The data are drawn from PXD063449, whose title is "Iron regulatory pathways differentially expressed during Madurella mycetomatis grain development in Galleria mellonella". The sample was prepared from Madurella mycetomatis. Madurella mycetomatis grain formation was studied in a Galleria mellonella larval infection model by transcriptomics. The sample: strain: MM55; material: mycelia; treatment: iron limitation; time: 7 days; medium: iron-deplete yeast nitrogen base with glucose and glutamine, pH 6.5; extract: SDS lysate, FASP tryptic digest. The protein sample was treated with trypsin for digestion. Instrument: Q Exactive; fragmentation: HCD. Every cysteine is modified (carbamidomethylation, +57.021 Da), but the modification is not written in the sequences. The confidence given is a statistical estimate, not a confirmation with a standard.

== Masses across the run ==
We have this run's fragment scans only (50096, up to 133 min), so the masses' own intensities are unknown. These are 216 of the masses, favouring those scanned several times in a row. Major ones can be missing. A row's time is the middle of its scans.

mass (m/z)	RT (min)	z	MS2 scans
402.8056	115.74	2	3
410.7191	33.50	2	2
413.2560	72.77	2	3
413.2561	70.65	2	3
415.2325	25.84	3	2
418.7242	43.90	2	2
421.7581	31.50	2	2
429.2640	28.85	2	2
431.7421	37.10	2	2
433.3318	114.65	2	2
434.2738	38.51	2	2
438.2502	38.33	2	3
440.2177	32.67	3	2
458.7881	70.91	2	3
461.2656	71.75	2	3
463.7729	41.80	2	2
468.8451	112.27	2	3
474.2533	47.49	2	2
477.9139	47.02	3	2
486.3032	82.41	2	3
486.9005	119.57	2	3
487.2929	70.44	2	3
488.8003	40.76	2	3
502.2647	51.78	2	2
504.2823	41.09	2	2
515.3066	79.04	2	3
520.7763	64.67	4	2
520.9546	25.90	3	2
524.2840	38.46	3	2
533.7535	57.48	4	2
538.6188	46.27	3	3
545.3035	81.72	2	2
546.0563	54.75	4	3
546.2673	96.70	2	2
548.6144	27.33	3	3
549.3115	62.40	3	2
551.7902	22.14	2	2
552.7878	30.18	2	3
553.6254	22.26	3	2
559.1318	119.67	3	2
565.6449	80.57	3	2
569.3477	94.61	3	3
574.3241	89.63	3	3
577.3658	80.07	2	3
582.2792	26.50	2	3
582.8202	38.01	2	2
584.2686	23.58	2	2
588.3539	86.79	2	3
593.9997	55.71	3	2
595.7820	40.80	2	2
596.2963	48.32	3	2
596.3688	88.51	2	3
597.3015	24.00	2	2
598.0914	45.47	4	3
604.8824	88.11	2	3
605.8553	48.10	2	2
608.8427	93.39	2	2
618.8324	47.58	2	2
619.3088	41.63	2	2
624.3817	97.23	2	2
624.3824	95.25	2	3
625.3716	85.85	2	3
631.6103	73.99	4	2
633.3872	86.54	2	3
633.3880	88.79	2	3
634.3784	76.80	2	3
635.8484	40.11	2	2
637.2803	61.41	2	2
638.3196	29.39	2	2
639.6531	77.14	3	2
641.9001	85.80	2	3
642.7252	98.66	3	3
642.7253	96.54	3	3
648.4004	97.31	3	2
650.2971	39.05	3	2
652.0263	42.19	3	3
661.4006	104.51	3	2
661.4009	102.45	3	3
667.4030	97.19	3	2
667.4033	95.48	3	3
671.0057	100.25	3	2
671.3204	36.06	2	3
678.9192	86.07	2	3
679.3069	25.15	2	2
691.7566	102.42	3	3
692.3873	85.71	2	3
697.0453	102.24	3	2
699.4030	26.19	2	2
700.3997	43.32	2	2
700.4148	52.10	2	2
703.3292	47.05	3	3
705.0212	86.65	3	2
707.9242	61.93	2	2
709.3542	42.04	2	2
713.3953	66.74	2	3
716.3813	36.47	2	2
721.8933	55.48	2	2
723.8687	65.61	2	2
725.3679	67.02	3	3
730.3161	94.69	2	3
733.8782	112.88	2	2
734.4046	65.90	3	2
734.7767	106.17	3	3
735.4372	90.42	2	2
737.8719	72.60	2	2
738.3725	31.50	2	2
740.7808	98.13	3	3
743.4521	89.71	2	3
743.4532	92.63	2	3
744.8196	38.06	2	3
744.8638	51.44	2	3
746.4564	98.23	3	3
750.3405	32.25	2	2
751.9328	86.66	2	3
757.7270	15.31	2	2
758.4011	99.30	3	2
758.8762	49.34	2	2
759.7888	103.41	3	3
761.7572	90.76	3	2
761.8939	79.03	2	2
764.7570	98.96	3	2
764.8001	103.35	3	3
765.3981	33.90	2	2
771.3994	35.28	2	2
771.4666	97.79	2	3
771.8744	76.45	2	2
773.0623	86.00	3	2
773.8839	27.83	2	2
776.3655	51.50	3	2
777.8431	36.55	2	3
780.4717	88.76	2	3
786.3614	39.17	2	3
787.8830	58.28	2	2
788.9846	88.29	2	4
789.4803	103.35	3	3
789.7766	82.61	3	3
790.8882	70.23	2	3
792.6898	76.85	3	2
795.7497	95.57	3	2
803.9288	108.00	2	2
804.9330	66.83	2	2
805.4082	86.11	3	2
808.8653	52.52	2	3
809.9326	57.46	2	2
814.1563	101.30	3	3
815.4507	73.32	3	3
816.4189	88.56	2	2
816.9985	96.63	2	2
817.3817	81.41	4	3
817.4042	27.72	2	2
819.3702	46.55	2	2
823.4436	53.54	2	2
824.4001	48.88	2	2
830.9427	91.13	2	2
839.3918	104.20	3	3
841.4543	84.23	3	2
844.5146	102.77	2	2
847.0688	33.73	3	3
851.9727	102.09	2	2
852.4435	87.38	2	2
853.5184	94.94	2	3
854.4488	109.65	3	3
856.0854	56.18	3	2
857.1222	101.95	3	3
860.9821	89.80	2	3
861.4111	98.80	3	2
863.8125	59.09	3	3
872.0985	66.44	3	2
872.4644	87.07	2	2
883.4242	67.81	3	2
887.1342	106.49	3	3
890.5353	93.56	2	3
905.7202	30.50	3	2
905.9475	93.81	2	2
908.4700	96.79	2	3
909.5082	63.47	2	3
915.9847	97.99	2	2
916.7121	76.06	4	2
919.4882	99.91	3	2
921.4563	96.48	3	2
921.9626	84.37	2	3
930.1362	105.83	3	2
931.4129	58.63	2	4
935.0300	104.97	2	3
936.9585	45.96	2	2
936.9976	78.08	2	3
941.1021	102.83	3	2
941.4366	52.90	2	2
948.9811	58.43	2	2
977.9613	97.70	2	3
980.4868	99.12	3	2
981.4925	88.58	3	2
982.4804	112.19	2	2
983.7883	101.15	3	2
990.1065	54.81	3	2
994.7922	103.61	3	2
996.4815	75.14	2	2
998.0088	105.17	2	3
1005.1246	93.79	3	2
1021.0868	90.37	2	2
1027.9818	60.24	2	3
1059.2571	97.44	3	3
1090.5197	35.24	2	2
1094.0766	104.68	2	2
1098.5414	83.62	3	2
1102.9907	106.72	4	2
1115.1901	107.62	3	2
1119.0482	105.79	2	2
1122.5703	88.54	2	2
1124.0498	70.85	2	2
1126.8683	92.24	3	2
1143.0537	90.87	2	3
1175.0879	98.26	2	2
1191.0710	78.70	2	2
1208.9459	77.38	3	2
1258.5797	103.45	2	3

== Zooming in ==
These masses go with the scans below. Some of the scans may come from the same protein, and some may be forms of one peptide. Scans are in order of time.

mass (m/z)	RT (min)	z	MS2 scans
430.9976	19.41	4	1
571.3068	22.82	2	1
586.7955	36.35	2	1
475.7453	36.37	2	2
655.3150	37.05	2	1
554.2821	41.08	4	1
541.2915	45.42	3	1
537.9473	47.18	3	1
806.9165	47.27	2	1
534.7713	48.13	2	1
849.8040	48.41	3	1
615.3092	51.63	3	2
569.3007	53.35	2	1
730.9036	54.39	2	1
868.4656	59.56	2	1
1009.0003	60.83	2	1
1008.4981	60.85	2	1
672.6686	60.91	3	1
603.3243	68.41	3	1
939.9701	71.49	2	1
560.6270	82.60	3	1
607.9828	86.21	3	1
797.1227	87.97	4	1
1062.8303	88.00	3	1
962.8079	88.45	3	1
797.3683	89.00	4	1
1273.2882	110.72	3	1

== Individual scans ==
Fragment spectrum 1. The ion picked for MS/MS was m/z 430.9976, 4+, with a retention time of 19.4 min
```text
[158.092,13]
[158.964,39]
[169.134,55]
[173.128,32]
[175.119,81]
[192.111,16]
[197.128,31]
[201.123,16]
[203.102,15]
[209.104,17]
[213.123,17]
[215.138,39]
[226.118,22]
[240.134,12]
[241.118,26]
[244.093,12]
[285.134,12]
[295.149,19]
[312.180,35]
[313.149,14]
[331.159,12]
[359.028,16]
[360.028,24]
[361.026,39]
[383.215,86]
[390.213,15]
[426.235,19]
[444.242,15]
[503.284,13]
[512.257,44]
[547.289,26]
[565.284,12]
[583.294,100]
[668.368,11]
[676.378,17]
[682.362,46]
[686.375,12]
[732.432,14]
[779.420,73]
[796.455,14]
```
Candidate peptides: {"KELSDKLKPVAEAHR": "99%"}
Fragment ions: 175.119 (y1); 312.180 (y2); 383.215 (y3); 192.111 (y3^2); 512.257 (y4); 583.294 (y5); 682.362 (y6); 779.420 (y7); 390.213 (y7^2); 732.432 (y13^2); 158.092 (y1-17); 295.149 (y2-17); 565.284 (y5-18); 240.134 (b2-18); 241.118 (b2-17); 796.455 (b7-18); 169.134 (PV-28 internal); 173.128 (LS-28 internal); 197.128 (PV internal); 201.123 (LS internal); 209.104 (AH internal); 313.149 (SDK-18 internal); 331.159 (SDK internal); 444.242 (LSDK internal)

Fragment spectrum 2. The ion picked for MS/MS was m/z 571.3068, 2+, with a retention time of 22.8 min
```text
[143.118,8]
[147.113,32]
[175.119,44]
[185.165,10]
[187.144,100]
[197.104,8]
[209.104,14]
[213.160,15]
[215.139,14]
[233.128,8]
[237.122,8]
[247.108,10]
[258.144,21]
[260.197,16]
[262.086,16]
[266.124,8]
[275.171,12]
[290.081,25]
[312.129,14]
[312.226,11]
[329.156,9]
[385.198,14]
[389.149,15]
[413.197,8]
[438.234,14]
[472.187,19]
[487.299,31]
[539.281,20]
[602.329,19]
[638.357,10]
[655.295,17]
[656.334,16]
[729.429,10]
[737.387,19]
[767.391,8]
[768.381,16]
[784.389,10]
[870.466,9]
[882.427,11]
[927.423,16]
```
Candidate peptides: {"FGAHAGNLNLK": "99%"}
Fragment ions: 147.113 (y1); 260.197 (y2); 729.429 (y7); 413.197 (b4); 655.295 (b7); 768.381 (b8); 882.427 (b9); 385.198 (a4)

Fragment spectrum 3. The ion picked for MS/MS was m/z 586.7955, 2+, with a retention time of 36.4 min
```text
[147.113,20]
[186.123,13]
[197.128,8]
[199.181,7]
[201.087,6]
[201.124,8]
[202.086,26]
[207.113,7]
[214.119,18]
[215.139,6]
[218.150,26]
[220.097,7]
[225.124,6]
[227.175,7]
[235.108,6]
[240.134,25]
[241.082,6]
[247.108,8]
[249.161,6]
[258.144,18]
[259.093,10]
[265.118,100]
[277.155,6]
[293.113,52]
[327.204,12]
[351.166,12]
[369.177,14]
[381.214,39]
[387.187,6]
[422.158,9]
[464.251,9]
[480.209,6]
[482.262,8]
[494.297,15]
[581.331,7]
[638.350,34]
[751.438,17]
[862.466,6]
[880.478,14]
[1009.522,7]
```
Candidate peptides: {"YEELGSLYAK": "99%"}
Fragment ions: 147.113 (y1); 218.150 (y2); 381.214 (y3); 494.297 (y4); 581.331 (y5); 638.350 (y6); 751.438 (y7); 880.478 (y8); 1009.522 (y9); 293.113 (b2); 422.158 (b3); 201.124 (y2-17); 862.466 (y8-18); 265.118 (a2); 207.113 (YA-28 internal); 235.108 (YA internal); 240.134 (LGS-18 internal); 241.082 (EE-18 internal); 249.161 (LY-28 internal); 258.144 (LGS internal); 259.093 (EE internal); 277.155 (LY internal); 387.187 (ELGS internal)

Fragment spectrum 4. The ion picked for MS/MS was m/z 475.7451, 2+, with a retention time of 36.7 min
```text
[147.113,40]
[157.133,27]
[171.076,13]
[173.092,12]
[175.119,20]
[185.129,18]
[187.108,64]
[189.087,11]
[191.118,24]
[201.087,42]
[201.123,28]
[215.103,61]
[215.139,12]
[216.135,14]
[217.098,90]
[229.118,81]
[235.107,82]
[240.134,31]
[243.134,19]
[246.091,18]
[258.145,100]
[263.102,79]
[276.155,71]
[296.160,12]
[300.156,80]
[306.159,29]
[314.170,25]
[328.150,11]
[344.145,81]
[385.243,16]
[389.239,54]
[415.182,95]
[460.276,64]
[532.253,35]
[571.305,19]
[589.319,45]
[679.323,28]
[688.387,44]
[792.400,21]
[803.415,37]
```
Candidate peptides: {"FDVEAIEK": "99%"}
Fragment ions: 147.113 (y1); 276.155 (y2); 389.239 (y3); 460.276 (y4); 589.319 (y5); 688.387 (y6); 803.415 (y7); 263.102 (b2); 258.145 (y2-18); 571.305 (y5-18); 235.107 (a2); 296.160 (EAI-18 internal); 300.156 (VEA internal); 314.170 (EAI internal); 344.145 (DVE internal); 415.182 (DVEA internal)

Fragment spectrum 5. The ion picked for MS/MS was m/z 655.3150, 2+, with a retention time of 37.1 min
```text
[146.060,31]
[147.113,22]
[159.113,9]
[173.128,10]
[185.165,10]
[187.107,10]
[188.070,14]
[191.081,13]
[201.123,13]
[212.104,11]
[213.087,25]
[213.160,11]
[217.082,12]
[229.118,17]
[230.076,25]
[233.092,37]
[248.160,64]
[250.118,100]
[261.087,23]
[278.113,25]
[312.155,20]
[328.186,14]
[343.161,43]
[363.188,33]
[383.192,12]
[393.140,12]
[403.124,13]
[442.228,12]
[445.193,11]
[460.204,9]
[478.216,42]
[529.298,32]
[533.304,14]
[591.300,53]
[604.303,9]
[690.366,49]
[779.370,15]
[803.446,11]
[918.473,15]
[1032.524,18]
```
Candidate peptides: {"NYNDIVLDDTK": "99%"}
Fragment ions: 147.113 (y1); 248.160 (y2); 363.188 (y3); 478.216 (y4); 591.300 (y5); 690.366 (y6); 803.446 (y7); 918.473 (y8); 1032.524 (y9); 278.113 (b2); 460.204 (y4-18); 261.087 (b2-17); 250.118 (a2); 185.165 (IV-28 internal); 201.123 (DI-28 internal); 213.160 (IV internal); 217.082 (DT internal); 229.118 (DI internal); 230.076 (ND internal); 328.186 (DIV internal); 343.161 (NDI internal); 393.140 (YND internal); 442.228 (NDIV internal); 445.193 (LDDT internal)

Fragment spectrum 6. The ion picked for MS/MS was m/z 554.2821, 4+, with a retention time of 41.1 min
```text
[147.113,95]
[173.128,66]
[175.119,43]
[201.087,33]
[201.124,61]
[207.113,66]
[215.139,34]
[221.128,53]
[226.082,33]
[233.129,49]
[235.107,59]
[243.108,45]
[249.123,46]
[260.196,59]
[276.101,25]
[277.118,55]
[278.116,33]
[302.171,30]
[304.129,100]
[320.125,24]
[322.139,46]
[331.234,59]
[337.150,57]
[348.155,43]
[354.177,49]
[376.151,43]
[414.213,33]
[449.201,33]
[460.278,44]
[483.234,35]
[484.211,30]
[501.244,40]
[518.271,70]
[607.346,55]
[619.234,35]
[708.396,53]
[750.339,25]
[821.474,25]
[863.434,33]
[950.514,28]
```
Candidate peptides: {"NQKFPYDQDKEITFEAIK": "99%"}
Fragment ions: 147.113 (y1); 260.196 (y2); 331.234 (y3); 460.278 (y4); 607.346 (y5); 708.396 (y6); 821.474 (y7); 950.514 (y8); 243.108 (b2); 518.271 (b4); 226.082 (b2-17); 354.177 (b3-17); 501.244 (b4-17); 348.155 (FEA internal); 376.151 (PYD internal); 449.201 (TFEA internal); 619.234 (PYDQD internal)

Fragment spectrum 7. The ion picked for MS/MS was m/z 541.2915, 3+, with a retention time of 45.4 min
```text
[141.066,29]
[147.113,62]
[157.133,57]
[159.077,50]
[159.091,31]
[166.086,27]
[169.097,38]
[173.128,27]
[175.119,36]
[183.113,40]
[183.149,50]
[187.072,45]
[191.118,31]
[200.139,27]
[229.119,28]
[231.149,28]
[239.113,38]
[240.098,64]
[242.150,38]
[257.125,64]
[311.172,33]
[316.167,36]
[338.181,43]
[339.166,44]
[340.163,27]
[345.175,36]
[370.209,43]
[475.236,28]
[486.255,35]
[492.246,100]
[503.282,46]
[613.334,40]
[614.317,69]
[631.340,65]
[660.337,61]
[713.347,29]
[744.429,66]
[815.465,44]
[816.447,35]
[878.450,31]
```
Candidate peptides: {"TDKFPAFAIQQVEK": "99%"}
Fragment ions: 147.113 (y1); 503.282 (y4); 631.340 (y5); 744.429 (y6); 815.465 (y7); 345.175 (b3); 492.246 (b4); 660.337 (b6); 878.450 (b8); 486.255 (y4-17); 613.334 (y5-18); 614.317 (y5-17); 316.167 (FPA internal); 370.209 (IQQ internal)

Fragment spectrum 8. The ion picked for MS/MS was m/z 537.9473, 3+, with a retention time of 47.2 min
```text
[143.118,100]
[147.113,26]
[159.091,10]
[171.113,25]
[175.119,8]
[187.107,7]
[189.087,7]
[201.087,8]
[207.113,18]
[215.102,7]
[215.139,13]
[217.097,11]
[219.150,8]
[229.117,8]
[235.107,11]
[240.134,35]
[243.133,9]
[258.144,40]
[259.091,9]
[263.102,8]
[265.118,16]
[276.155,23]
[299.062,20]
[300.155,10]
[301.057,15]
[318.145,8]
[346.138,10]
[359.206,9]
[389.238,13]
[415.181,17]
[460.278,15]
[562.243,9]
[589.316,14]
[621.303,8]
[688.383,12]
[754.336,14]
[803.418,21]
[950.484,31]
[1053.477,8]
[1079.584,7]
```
Compared with scan 4, this peptide measures about 661.34 Da heavier. Shared peaks include scan 4's y1, y2, y3, y4, y5, y6 and y7.
Candidate peptides: {"AVFSEKFDVEAIEK": "99%"}
Fragment ions: 147.113 (y1); 276.155 (y2); 389.238 (y3); 460.278 (y4); 589.316 (y5); 688.383 (y6); 803.418 (y7); 950.484 (y8); 171.113 (b2); 258.144 (y2-18); 143.118 (a2); 187.107 (DV-28 internal); 201.087 (EA internal); 207.113 (FS-28 internal); 215.102 (DV internal); 215.139 (IE-28 internal); 217.097 (FS-18 internal); 229.117 (VE internal); 235.107 (FS internal); 243.133 (IE internal); 263.102 (FD internal); 300.155 (VEA internal); 415.181 (DVEA internal)

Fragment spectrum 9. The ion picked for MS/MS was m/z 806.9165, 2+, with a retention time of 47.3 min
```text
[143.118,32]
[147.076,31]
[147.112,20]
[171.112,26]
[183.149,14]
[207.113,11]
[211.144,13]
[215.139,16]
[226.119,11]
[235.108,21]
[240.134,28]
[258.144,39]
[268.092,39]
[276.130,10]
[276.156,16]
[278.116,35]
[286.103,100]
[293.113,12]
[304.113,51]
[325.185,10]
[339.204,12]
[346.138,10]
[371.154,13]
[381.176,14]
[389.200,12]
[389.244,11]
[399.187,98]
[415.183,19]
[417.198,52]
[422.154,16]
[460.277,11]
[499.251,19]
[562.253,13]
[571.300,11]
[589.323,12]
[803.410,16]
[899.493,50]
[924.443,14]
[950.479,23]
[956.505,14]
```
Candidate peptides: {"AVFSEKFDVEAIEK picked at isotope +1": "99%"}
Fragment ions: 147.112 (y1); 276.156 (y2); 389.244 (y3); 460.277 (y4); 589.323 (y5); 803.410 (y7); 950.479 (y8); 171.112 (b2); 924.443 (b8); 258.144 (y2-18); 571.300 (y5-18); 143.118 (a2); 415.183 (DVEA internal)

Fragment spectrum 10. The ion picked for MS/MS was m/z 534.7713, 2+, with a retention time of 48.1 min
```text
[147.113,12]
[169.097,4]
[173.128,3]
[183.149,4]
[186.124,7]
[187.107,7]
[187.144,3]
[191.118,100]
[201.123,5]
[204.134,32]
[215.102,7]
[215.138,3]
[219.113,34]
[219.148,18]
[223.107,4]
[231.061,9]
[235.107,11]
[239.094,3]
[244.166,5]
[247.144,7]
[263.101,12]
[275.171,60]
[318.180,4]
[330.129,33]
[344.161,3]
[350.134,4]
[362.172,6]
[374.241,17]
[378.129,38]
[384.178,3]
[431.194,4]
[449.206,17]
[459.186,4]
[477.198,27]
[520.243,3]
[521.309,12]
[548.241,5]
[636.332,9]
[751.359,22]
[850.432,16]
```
Candidate peptides: {"AFVDDFVAGK": "99%"}
Fragment ions: 147.113 (y1); 204.134 (y2); 275.171 (y3); 374.241 (y4); 521.309 (y5); 636.332 (y6); 751.359 (y7); 850.432 (y8); 219.113 (b2); 318.180 (b3); 548.241 (b5); 186.124 (y2-18); 187.107 (y2-17); 191.118 (a2); 520.243 (a5); 215.102 (VD internal); 219.148 (FV-28 internal); 231.061 (DD internal); 235.107 (DF-28 internal); 247.144 (FV internal); 263.101 (DF internal); 330.129 (VDD internal); 362.172 (FVD internal); 378.129 (DDF internal); 477.198 (FVDD internal)

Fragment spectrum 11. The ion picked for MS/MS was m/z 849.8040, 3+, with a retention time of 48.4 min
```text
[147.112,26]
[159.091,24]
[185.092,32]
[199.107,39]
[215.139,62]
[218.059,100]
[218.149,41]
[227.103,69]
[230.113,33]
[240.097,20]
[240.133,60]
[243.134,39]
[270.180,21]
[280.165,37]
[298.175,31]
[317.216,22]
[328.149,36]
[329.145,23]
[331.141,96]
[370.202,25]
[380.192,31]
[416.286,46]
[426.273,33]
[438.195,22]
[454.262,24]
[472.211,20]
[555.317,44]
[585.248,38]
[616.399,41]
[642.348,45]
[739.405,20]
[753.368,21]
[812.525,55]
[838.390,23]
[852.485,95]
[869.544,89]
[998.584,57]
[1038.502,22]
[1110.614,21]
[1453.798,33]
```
Candidate peptides: {"IEPSIKSEPIPETQEGPVTVVVAK": "90%"}
Fragment ions: 147.112 (y1); 218.149 (y2); 317.216 (y3); 416.286 (y4); 616.399 (y6); 812.525 (y8); 869.544 (y9); 998.584 (y10); 1453.798 (y14); 243.134 (b2); 426.273 (y9-18^2); 555.317 (y11-17^2); 215.139 (a2); 270.180 (VVA internal); 280.165 (PSI-18 internal); 298.175 (PSI internal); 328.149 (PET internal); 585.248 (PETQE internal); 642.348 (PSIKSE internal)

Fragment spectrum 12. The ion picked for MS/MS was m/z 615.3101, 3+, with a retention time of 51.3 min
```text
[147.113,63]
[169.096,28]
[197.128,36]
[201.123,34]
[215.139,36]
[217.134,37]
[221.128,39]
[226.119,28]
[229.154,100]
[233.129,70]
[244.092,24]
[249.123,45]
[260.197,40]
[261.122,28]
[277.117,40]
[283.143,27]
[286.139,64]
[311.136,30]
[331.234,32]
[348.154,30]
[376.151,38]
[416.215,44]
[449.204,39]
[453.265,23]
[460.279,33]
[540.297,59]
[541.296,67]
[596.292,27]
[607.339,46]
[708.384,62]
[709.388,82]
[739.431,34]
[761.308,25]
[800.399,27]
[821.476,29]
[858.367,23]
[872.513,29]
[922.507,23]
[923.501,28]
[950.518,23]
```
Against scan 6, the neutral mass is about 370.19 Da lighter. Recurring here: that scan's y1, y2, y3, y4, y5, y7 and y8.
Candidate peptides: {"FPYDQDKEITFEAIK": "99%"}
Fragment ions: 147.113 (y1); 260.197 (y2); 331.234 (y3); 460.279 (y4); 607.339 (y5); 821.476 (y7); 950.518 (y8); 800.399 (y13^2); 217.134 (a2); 348.154 (FEA internal); 376.151 (PYD internal); 449.204 (TFEA internal)

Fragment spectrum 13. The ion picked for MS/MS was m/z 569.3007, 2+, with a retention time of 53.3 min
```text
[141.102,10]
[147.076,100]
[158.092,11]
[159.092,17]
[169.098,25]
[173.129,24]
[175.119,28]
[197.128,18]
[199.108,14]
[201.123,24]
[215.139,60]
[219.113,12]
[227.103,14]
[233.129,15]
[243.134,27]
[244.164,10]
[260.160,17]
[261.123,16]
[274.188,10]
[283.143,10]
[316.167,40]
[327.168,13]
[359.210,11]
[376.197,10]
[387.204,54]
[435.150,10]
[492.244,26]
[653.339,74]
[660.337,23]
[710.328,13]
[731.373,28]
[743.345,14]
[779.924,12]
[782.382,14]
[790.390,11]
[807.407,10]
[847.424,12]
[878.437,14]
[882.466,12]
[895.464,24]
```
Against scan 7, this peptide measures about 484.27 Da lighter. The peaks in common include that scan's b4, b6 and b8. Moved by the same mass: that scan's y5 to 147.076 (y1 here), y6 to 260.160 (y2 here).
Candidate peptides: {"TDKFPAFAIQ": "90%"}
Fragment ions: 147.076 (y1); 260.160 (y2); 492.244 (b4); 660.337 (b6); 807.407 (b7); 878.437 (b8); 243.134 (y2-17); 327.168 (b3-18); 790.390 (b7-17); 316.167 (FPA internal); 387.204 (PAFA internal)

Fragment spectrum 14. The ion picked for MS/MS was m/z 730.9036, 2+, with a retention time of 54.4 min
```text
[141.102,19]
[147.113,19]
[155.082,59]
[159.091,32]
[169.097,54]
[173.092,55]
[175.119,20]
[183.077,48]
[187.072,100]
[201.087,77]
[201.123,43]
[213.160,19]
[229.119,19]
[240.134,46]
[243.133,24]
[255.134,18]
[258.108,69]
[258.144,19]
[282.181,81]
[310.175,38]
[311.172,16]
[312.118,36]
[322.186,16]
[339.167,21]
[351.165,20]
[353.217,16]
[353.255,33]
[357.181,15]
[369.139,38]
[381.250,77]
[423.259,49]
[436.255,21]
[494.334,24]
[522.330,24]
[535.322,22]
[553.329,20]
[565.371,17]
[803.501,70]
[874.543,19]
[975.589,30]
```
Candidate peptides: {"EAEGVTAPALVLYK": "99%"}
Fragment ions: 147.113 (y1); 310.175 (y2); 423.259 (y3); 522.330 (y4); 803.501 (y7); 874.543 (y8); 975.589 (y9); 201.087 (b2); 183.077 (b2-18); 312.118 (b3-18); 369.139 (b4-18); 173.092 (a2); 240.134 (APA internal); 258.108 (AEG internal); 258.144 (GVT internal); 282.181 (PAL internal); 353.217 (APAL internal); 381.250 (PALV internal); 494.334 (PALVL internal)

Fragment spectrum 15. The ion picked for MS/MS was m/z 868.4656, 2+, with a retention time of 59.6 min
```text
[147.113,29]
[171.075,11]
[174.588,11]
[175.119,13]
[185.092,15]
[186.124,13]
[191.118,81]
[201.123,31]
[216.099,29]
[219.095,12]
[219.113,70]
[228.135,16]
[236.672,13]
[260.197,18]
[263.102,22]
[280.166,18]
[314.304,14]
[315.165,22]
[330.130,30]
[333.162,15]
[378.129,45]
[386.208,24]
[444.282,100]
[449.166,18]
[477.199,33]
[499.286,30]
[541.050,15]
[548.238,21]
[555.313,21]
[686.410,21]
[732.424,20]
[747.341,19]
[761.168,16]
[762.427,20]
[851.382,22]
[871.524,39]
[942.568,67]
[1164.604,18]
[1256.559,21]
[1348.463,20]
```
Compared with scan 10, this peptide measures about 667.39 Da heavier. The peaks in common include scan 10's b2, b5 and y1. Shifted by that mass: scan 10's y2 to 871.524 (y8 here), y3 to 942.568 (y9 here).
Candidate peptides: {"AFVDDFVAGKIEPSIK": "99%"}
Fragment ions: 147.113 (y1); 260.197 (y2); 444.282 (y4); 686.410 (y6); 871.524 (y8); 942.568 (y9); 219.113 (b2); 548.238 (b5); 555.313 (y5-18); 191.118 (a2); 185.092 (PS internal); 186.124 (GK internal); 201.123 (SI internal); 228.135 (VAG internal); 263.102 (DF internal); 330.130 (VDD internal); 378.129 (DDF internal); 477.199 (FVDD internal)

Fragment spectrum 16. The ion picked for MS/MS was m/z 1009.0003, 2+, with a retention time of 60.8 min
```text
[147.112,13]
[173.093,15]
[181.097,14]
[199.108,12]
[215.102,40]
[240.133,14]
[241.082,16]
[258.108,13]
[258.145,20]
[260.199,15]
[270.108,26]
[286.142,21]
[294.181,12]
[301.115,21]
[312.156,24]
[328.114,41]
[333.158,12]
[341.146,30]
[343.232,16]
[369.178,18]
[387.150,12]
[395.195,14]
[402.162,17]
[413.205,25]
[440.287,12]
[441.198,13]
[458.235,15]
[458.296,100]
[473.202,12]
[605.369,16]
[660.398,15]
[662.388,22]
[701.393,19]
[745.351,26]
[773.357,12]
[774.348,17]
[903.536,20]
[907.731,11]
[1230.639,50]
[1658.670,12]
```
Candidate peptides: {"VDATANDVPDDIQGFPTIK picked at isotope +1": "99%"}
Fragment ions: 147.112 (y1); 260.199 (y2); 458.296 (y4); 605.369 (y5); 662.388 (y6); 903.536 (y8); 1230.639 (y11); 215.102 (b2); 286.142 (b3); 343.232 (y3-18); 440.287 (y4-18); 369.178 (b4-18); 258.145 (a3); 173.093 (AT internal); 181.097 (PT-18 internal); 199.108 (PT internal); 301.115 (AND internal); 312.156 (DVP internal); 328.114 (PDD internal); 333.158 (QGF internal); 402.162 (TAND internal); 441.198 (PDDI internal)

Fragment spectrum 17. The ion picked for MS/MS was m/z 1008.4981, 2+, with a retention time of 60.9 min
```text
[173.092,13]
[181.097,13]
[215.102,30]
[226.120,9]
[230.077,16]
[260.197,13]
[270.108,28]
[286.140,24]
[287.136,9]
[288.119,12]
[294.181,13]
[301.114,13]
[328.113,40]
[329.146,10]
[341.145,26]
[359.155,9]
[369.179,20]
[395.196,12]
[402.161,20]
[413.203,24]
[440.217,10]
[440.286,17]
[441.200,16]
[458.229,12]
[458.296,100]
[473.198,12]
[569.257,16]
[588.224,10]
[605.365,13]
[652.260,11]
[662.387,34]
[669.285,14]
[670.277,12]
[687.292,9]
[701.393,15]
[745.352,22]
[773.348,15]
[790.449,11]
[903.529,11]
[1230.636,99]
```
Candidate peptides: {"VDATANDVPDDIQGFPTIK": "99%"}
Fragment ions: 260.197 (y2); 458.296 (y4); 605.365 (y5); 662.387 (y6); 790.449 (y7); 903.529 (y8); 1230.636 (y11); 215.102 (b2); 286.140 (b3); 458.229 (b5); 687.292 (b7); 440.286 (y4-18); 369.179 (b4-18); 440.217 (b5-18); 669.285 (b7-18); 173.092 (AT internal); 230.077 (ND internal); 270.108 (DAT-18 internal); 287.136 (TAN internal); 288.119 (DAT internal); 301.114 (AND internal); 328.113 (PDD internal); 329.146 (NDV internal); 359.155 (DATA internal); 402.161 (TAND internal); 441.200 (PDDI internal); 569.257 (PDDIQ internal)

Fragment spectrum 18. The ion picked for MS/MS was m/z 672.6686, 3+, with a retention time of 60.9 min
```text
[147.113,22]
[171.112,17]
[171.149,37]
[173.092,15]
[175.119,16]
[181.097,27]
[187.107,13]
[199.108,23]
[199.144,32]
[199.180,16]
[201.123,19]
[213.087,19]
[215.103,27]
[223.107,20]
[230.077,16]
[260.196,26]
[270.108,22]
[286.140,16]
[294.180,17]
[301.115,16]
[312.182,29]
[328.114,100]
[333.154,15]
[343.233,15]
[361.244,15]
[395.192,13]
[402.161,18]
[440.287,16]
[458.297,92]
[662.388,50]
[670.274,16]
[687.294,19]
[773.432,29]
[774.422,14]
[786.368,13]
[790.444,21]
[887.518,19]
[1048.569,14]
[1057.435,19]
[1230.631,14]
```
The same neutral mass as scan 17, in a different charge state and at about the same time. The peaks in common include that scan's b2, b3, b7, y2, y4, y6, y7 and y11.
Candidate peptides: {"VDATANDVPDDIQGFPTIK": "99%"}
Fragment ions: 147.113 (y1); 260.196 (y2); 361.244 (y3); 458.297 (y4); 662.388 (y6); 790.444 (y7); 1230.631 (y11); 215.103 (b2); 286.140 (b3); 687.294 (b7); 786.368 (b8); 343.233 (y3-18); 440.287 (y4-18); 294.180 (y5-18^2); 670.274 (b7-17); 187.107 (a2); 171.112 (PT-28 internal); 173.092 (AT internal); 181.097 (PT-18 internal); 199.108 (PT internal); 213.087 (PD internal); 230.077 (ND internal); 301.115 (AND internal); 328.114 (PDD internal); 333.154 (QGF internal); 402.161 (TAND internal)

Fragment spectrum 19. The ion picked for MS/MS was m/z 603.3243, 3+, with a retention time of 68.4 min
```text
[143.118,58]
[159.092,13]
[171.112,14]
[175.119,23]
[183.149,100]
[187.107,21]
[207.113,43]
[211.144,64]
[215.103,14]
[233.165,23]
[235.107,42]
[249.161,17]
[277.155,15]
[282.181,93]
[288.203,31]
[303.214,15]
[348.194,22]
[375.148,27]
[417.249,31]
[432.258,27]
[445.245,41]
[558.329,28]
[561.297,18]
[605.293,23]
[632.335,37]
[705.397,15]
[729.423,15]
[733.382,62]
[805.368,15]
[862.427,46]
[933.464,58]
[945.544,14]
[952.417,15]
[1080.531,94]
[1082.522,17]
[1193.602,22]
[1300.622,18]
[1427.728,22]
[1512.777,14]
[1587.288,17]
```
Candidate peptides: {"GLPLAYIFAETAEERK": "99%"}
Fragment ions: 303.214 (y2); 432.258 (y3); 561.297 (y4); 632.335 (y5); 733.382 (y6); 862.427 (y7); 933.464 (y8); 1080.531 (y9); 1193.602 (y10); 1427.728 (y12); 171.112 (b2); 143.118 (a2); 282.181 (PLA internal); 348.194 (LAY internal); 445.245 (PLAY internal); 558.329 (PLAYI internal); 705.397 (PLAYIF internal)

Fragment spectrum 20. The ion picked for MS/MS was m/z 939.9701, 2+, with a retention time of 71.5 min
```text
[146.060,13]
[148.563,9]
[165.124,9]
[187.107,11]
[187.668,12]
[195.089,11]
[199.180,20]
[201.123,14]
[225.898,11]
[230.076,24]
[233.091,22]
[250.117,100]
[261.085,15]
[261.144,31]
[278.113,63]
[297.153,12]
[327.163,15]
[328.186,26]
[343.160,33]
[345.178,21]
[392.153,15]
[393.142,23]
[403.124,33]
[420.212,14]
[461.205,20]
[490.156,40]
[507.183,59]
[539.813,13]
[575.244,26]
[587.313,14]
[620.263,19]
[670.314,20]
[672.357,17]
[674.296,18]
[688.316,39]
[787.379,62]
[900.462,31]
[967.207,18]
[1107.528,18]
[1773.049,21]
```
Candidate peptides: {"NYNDIVLDDTKDVLIE": "85%"}
Fragment ions: 261.144 (y2); 278.113 (b2); 392.153 (b3); 507.183 (b4); 620.263 (b5); 261.085 (b2-17); 490.156 (b4-17); 250.117 (a2); 327.163 (DTK-18 internal); 328.186 (DIV internal); 343.160 (NDI internal); 345.178 (DTK internal); 393.142 (YND internal)

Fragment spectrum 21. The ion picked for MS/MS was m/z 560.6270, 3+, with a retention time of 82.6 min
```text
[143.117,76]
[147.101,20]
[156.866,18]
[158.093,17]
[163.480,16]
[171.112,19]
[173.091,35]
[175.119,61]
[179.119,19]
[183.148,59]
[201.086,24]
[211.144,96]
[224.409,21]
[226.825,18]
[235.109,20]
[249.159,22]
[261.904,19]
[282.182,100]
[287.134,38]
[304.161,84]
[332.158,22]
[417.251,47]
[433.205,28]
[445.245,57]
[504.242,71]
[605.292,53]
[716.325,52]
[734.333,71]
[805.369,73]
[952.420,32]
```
Against scan 19, the neutral mass is about 128.09 Da lighter. The peaks in common include scan 19's b2. Moved by the same mass: that scan's y2 to 175.119 (y1 here), y3 to 304.161 (y2 here), y4 to 433.205 (y3 here), y5 to 504.242 (y4 here), y6 to 605.292 (y5 here).
Candidate peptides: {"GLPLAYIFAETAEER": "99%"}
Fragment ions: 175.119 (y1); 304.161 (y2); 433.205 (y3); 504.242 (y4); 605.292 (y5); 734.333 (y6); 805.369 (y7); 171.112 (b2); 158.093 (y1-17); 287.134 (y2-17); 716.325 (y6-18); 143.117 (a2); 173.091 (TA internal); 183.148 (LP-28 internal); 201.086 (AE internal); 211.144 (LP internal); 235.109 (AY internal); 282.182 (PLA internal); 445.245 (PLAY internal)

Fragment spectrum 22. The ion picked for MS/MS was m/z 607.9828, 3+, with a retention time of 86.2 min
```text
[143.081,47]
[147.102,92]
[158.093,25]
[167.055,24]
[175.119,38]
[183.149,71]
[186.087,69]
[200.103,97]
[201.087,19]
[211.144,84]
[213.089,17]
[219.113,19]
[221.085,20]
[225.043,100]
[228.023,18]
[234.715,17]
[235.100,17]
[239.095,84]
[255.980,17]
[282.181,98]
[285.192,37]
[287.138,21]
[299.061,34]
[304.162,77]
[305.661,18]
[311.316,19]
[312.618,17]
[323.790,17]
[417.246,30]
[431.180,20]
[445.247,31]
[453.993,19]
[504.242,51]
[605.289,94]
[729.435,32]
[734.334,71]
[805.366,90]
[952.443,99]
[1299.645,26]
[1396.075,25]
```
Relative to scan 21, the neutral mass is about 142.07 Da heavier. Recurring here: that scan's y1, y2, y4, y5, y6 and y7.
Candidate peptides: {"AAGLPLAYIFAETAEER": "99%"}
Fragment ions: 175.119 (y1); 304.162 (y2); 504.242 (y4); 605.289 (y5); 734.334 (y6); 805.366 (y7); 952.443 (y8); 1299.645 (y11); 143.081 (b2); 200.103 (b3); 158.093 (y1-17); 287.138 (y2-17); 183.149 (LP-28 internal); 201.087 (AE internal); 211.144 (LP internal); 219.113 (FA internal); 282.181 (PLA internal); 431.180 (ETAE internal); 445.247 (PLAY internal)

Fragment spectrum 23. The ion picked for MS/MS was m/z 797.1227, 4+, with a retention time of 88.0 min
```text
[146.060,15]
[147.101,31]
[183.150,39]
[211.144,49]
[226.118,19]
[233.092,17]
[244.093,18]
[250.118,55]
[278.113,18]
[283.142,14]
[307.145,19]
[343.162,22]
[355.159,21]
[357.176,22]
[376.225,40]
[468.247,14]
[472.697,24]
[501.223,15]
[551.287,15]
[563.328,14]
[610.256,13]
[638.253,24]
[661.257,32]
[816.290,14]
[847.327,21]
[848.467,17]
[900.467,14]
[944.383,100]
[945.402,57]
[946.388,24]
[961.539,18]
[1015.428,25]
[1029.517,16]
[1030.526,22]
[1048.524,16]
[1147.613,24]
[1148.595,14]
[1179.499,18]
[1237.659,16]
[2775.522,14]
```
Candidate peptides: {"NYNDIVLDDTKDVLIEFYAPWCGHCK": "90%"}
Fragment ions: 307.145 (y2); 501.223 (y4); 661.257 (y5); 847.327 (y6); 944.383 (y7); 472.697 (y7^2); 1015.428 (y8); 278.113 (b2); 250.118 (a2); 343.162 (NDI internal); 638.253 (PWCGH internal)

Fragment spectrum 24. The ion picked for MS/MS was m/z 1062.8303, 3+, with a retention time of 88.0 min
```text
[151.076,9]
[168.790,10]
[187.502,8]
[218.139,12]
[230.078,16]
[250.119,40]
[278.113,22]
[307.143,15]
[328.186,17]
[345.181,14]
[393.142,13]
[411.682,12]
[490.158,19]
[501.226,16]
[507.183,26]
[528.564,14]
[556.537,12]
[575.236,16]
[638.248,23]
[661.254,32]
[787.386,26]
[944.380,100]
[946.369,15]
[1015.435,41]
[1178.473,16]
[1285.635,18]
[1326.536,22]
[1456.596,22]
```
Candidate peptides: {"NYNDIVLDDTKDVLIEFYAPWCGHCK picked at isotope +1": "90%"}
Fragment ions: 307.143 (y2); 501.226 (y4); 661.254 (y5); 944.380 (y7); 1015.435 (y8); 1178.473 (y9); 278.113 (b2); 507.183 (b4); 490.158 (b4-17); 250.119 (a2); 230.078 (ND internal); 328.186 (DIV internal); 393.142 (YND internal); 638.248 (PWCGH internal)

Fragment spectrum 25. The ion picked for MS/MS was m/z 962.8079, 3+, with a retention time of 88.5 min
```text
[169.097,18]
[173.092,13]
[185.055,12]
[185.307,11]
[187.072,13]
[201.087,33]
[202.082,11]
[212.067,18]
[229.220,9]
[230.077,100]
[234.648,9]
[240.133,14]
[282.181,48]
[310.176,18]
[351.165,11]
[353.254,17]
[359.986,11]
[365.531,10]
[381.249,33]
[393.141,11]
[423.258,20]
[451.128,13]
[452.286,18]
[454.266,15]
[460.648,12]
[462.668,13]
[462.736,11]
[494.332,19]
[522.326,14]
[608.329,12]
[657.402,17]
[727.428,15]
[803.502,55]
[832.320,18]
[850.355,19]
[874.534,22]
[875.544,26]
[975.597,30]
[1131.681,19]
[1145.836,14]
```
Against scan 14, the neutral mass is about 1425.61 Da heavier. Shared peaks include that scan's y2, y3, y4, y7, y8 and y9.
Candidate peptides: {"DNYPFGSSTDASLAEAEGVTAPALVLYK": "90%"}
Fragment ions: 310.176 (y2); 423.258 (y3); 522.326 (y4); 803.502 (y7); 874.534 (y8); 975.597 (y9); 1131.681 (y11); 230.077 (b2); 393.141 (b3); 212.067 (b2-18); 202.082 (a2); 240.133 (APA internal); 282.181 (PAL internal); 381.249 (PALV internal); 494.332 (PALVL internal)

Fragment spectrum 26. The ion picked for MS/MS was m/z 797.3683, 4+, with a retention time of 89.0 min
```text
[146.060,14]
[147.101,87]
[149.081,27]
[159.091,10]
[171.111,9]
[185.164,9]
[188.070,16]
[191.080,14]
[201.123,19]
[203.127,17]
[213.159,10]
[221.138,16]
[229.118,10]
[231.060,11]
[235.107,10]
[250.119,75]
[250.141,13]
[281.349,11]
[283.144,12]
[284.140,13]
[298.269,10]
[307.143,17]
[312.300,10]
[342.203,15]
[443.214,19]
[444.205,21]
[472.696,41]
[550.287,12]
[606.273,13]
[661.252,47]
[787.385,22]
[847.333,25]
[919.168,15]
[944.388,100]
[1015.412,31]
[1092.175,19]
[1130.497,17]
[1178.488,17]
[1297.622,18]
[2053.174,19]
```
Relative to scan 23, the neutral mass is about 0.98 Da heavier. Shared peaks include scan 23's y2, y5, y6, y7, y7^2 and y8.
Candidate peptides: {"N[Deamidated]YNDIVLDDTKDVLIEFYAPWCGHCK": "55%", "NYN[Deamidated]DIVLDDTKDVLIEFYAPWCGHCK": "35%"}
Fragment ions (first sequence): 307.143 (y2); 444.205 (y3); 661.252 (y5); 847.333 (y6); 944.388 (y7); 472.696 (y7^2); 1015.412 (y8); 1178.488 (y9); 443.214 (VLDD internal); 159.091 (W immonium)

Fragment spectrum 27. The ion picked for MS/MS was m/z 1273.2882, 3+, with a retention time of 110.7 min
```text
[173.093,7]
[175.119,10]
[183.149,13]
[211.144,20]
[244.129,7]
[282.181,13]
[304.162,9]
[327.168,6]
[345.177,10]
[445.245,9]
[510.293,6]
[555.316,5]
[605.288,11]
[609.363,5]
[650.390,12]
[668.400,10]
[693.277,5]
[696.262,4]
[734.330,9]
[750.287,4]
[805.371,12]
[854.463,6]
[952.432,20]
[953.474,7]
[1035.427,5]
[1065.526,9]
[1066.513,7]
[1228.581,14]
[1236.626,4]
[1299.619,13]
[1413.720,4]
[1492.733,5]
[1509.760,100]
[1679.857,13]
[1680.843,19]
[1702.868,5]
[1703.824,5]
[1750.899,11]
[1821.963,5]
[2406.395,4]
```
Relative to scan 22, the neutral mass is about 1995.92 Da heavier. Shared peaks include scan 22's y1, y2, y5, y6, y7, y8 and y11.
Candidate peptides: {"TAATPLIGEVGPETYSDYMAAGLPLAYIFAETAEER": "99%"}
Fragment ions: 175.119 (y1); 304.162 (y2); 605.288 (y5); 734.330 (y6); 805.371 (y7); 952.432 (y8); 1065.526 (y9); 1228.581 (y10); 1299.619 (y11); 1509.760 (y13); 1679.857 (y15); 1750.899 (y16); 1821.963 (y17); 173.093 (b2); 244.129 (b3); 345.177 (b4); 555.316 (b6); 668.400 (b7); 854.463 (b9); 1492.733 (y13-17); 327.168 (b4-18); 650.390 (b7-18); 183.149 (PL-28 internal); 211.144 (PL internal); 282.181 (PLA internal); 445.245 (PLAY internal); 510.293 (PLIGE internal); 609.363 (PLIGEV internal); 693.277 (PETYSD internal)

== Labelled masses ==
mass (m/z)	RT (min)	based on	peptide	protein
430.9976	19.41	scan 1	KELSDKLKPVAEAHR	Protein disulfide-isomerase (A0A175VSH5)
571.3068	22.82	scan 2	FGAHAGNLNLK	Protein disulfide-isomerase (A0A175VSH5)
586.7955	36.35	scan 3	YEELGSLYAK	Protein disulfide-isomerase (A0A175VSH5)
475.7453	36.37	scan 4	FDVEAIEK	Protein disulfide-isomerase (A0A175VSH5)
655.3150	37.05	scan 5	NYNDIVLDDTK	Protein disulfide-isomerase (A0A175VSH5)
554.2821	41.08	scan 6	NQKFPYDQDKEITFEAIK	Protein disulfide-isomerase (A0A175VSH5)
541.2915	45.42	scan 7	TDKFPAFAIQQVEK	Protein disulfide-isomerase (A0A175VSH5)
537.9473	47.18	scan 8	AVFSEKFDVEAIEK	Protein disulfide-isomerase (A0A175VSH5)
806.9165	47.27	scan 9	AVFSEKFDVEAIEK picked at isotope +1	Protein disulfide-isomerase (A0A175VSH5)
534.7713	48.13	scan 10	AFVDDFVAGK	Protein disulfide-isomerase (A0A175VSH5)
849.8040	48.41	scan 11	IEPSIKSEPIPETQEGPVTVVVAK	Protein disulfide-isomerase (A0A175VSH5)
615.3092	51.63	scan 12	FPYDQDKEITFEAIK	Protein disulfide-isomerase (A0A175VSH5)
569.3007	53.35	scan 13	TDKFPAFAIQ	Protein disulfide-isomerase (A0A175VSH5)
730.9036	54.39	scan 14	EAEGVTAPALVLYK	Protein disulfide-isomerase (A0A175VSH5)
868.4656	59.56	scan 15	AFVDDFVAGKIEPSIK	Protein disulfide-isomerase (A0A175VSH5)
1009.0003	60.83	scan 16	VDATANDVPDDIQGFPTIK picked at isotope +1	Protein disulfide-isomerase (A0A175VSH5)
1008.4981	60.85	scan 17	VDATANDVPDDIQGFPTIK	Protein disulfide-isomerase (A0A175VSH5)
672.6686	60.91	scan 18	VDATANDVPDDIQGFPTIK	Protein disulfide-isomerase (A0A175VSH5)
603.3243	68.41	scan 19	GLPLAYIFAETAEERK	Protein disulfide-isomerase (A0A175VSH5)
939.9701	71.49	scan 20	NYNDIVLDDTKDVLIE	Protein disulfide-isomerase (A0A175VSH5)
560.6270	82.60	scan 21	GLPLAYIFAETAEER	Protein disulfide-isomerase (A0A175VSH5)
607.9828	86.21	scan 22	AAGLPLAYIFAETAEER	Protein disulfide-isomerase (A0A175VSH5)
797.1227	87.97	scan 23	NYNDIVLDDTKDVLIEFYAPWCGHCK	Protein disulfide-isomerase (A0A175VSH5)
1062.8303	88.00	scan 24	NYNDIVLDDTKDVLIEFYAPWCGHCK picked at isotope +1	Protein disulfide-isomerase (A0A175VSH5)
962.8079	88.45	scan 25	DNYPFGSSTDASLAEAEGVTAPALVLYK	Protein disulfide-isomerase (A0A175VSH5)
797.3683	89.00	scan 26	N[Deamidated]YNDIVLDDTKDVLIEFYAPWCGHCK (uncertain)	Protein disulfide-isomerase (A0A175VSH5)
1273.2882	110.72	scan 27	TAATPLIGEVGPETYSDYMAAGLPLAYIFAETAEER	Protein disulfide-isomerase (A0A175VSH5)

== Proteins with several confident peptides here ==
- Scans 1, 2, 3, 4, 5, 6, 7, 8, 9, 10, 11, 12, 13, 14, 15, 16, 17, 18, 19, 20, 21, 22, 23, 24, 25, 26 and 27: 22 peptides of Protein disulfide-isomerase (MMYC01_208773, A0A175VSH5). These scans cover residues 173-200, 207-220, 224-274, 287-389, 395-404 and 416-434 of its 504 residues.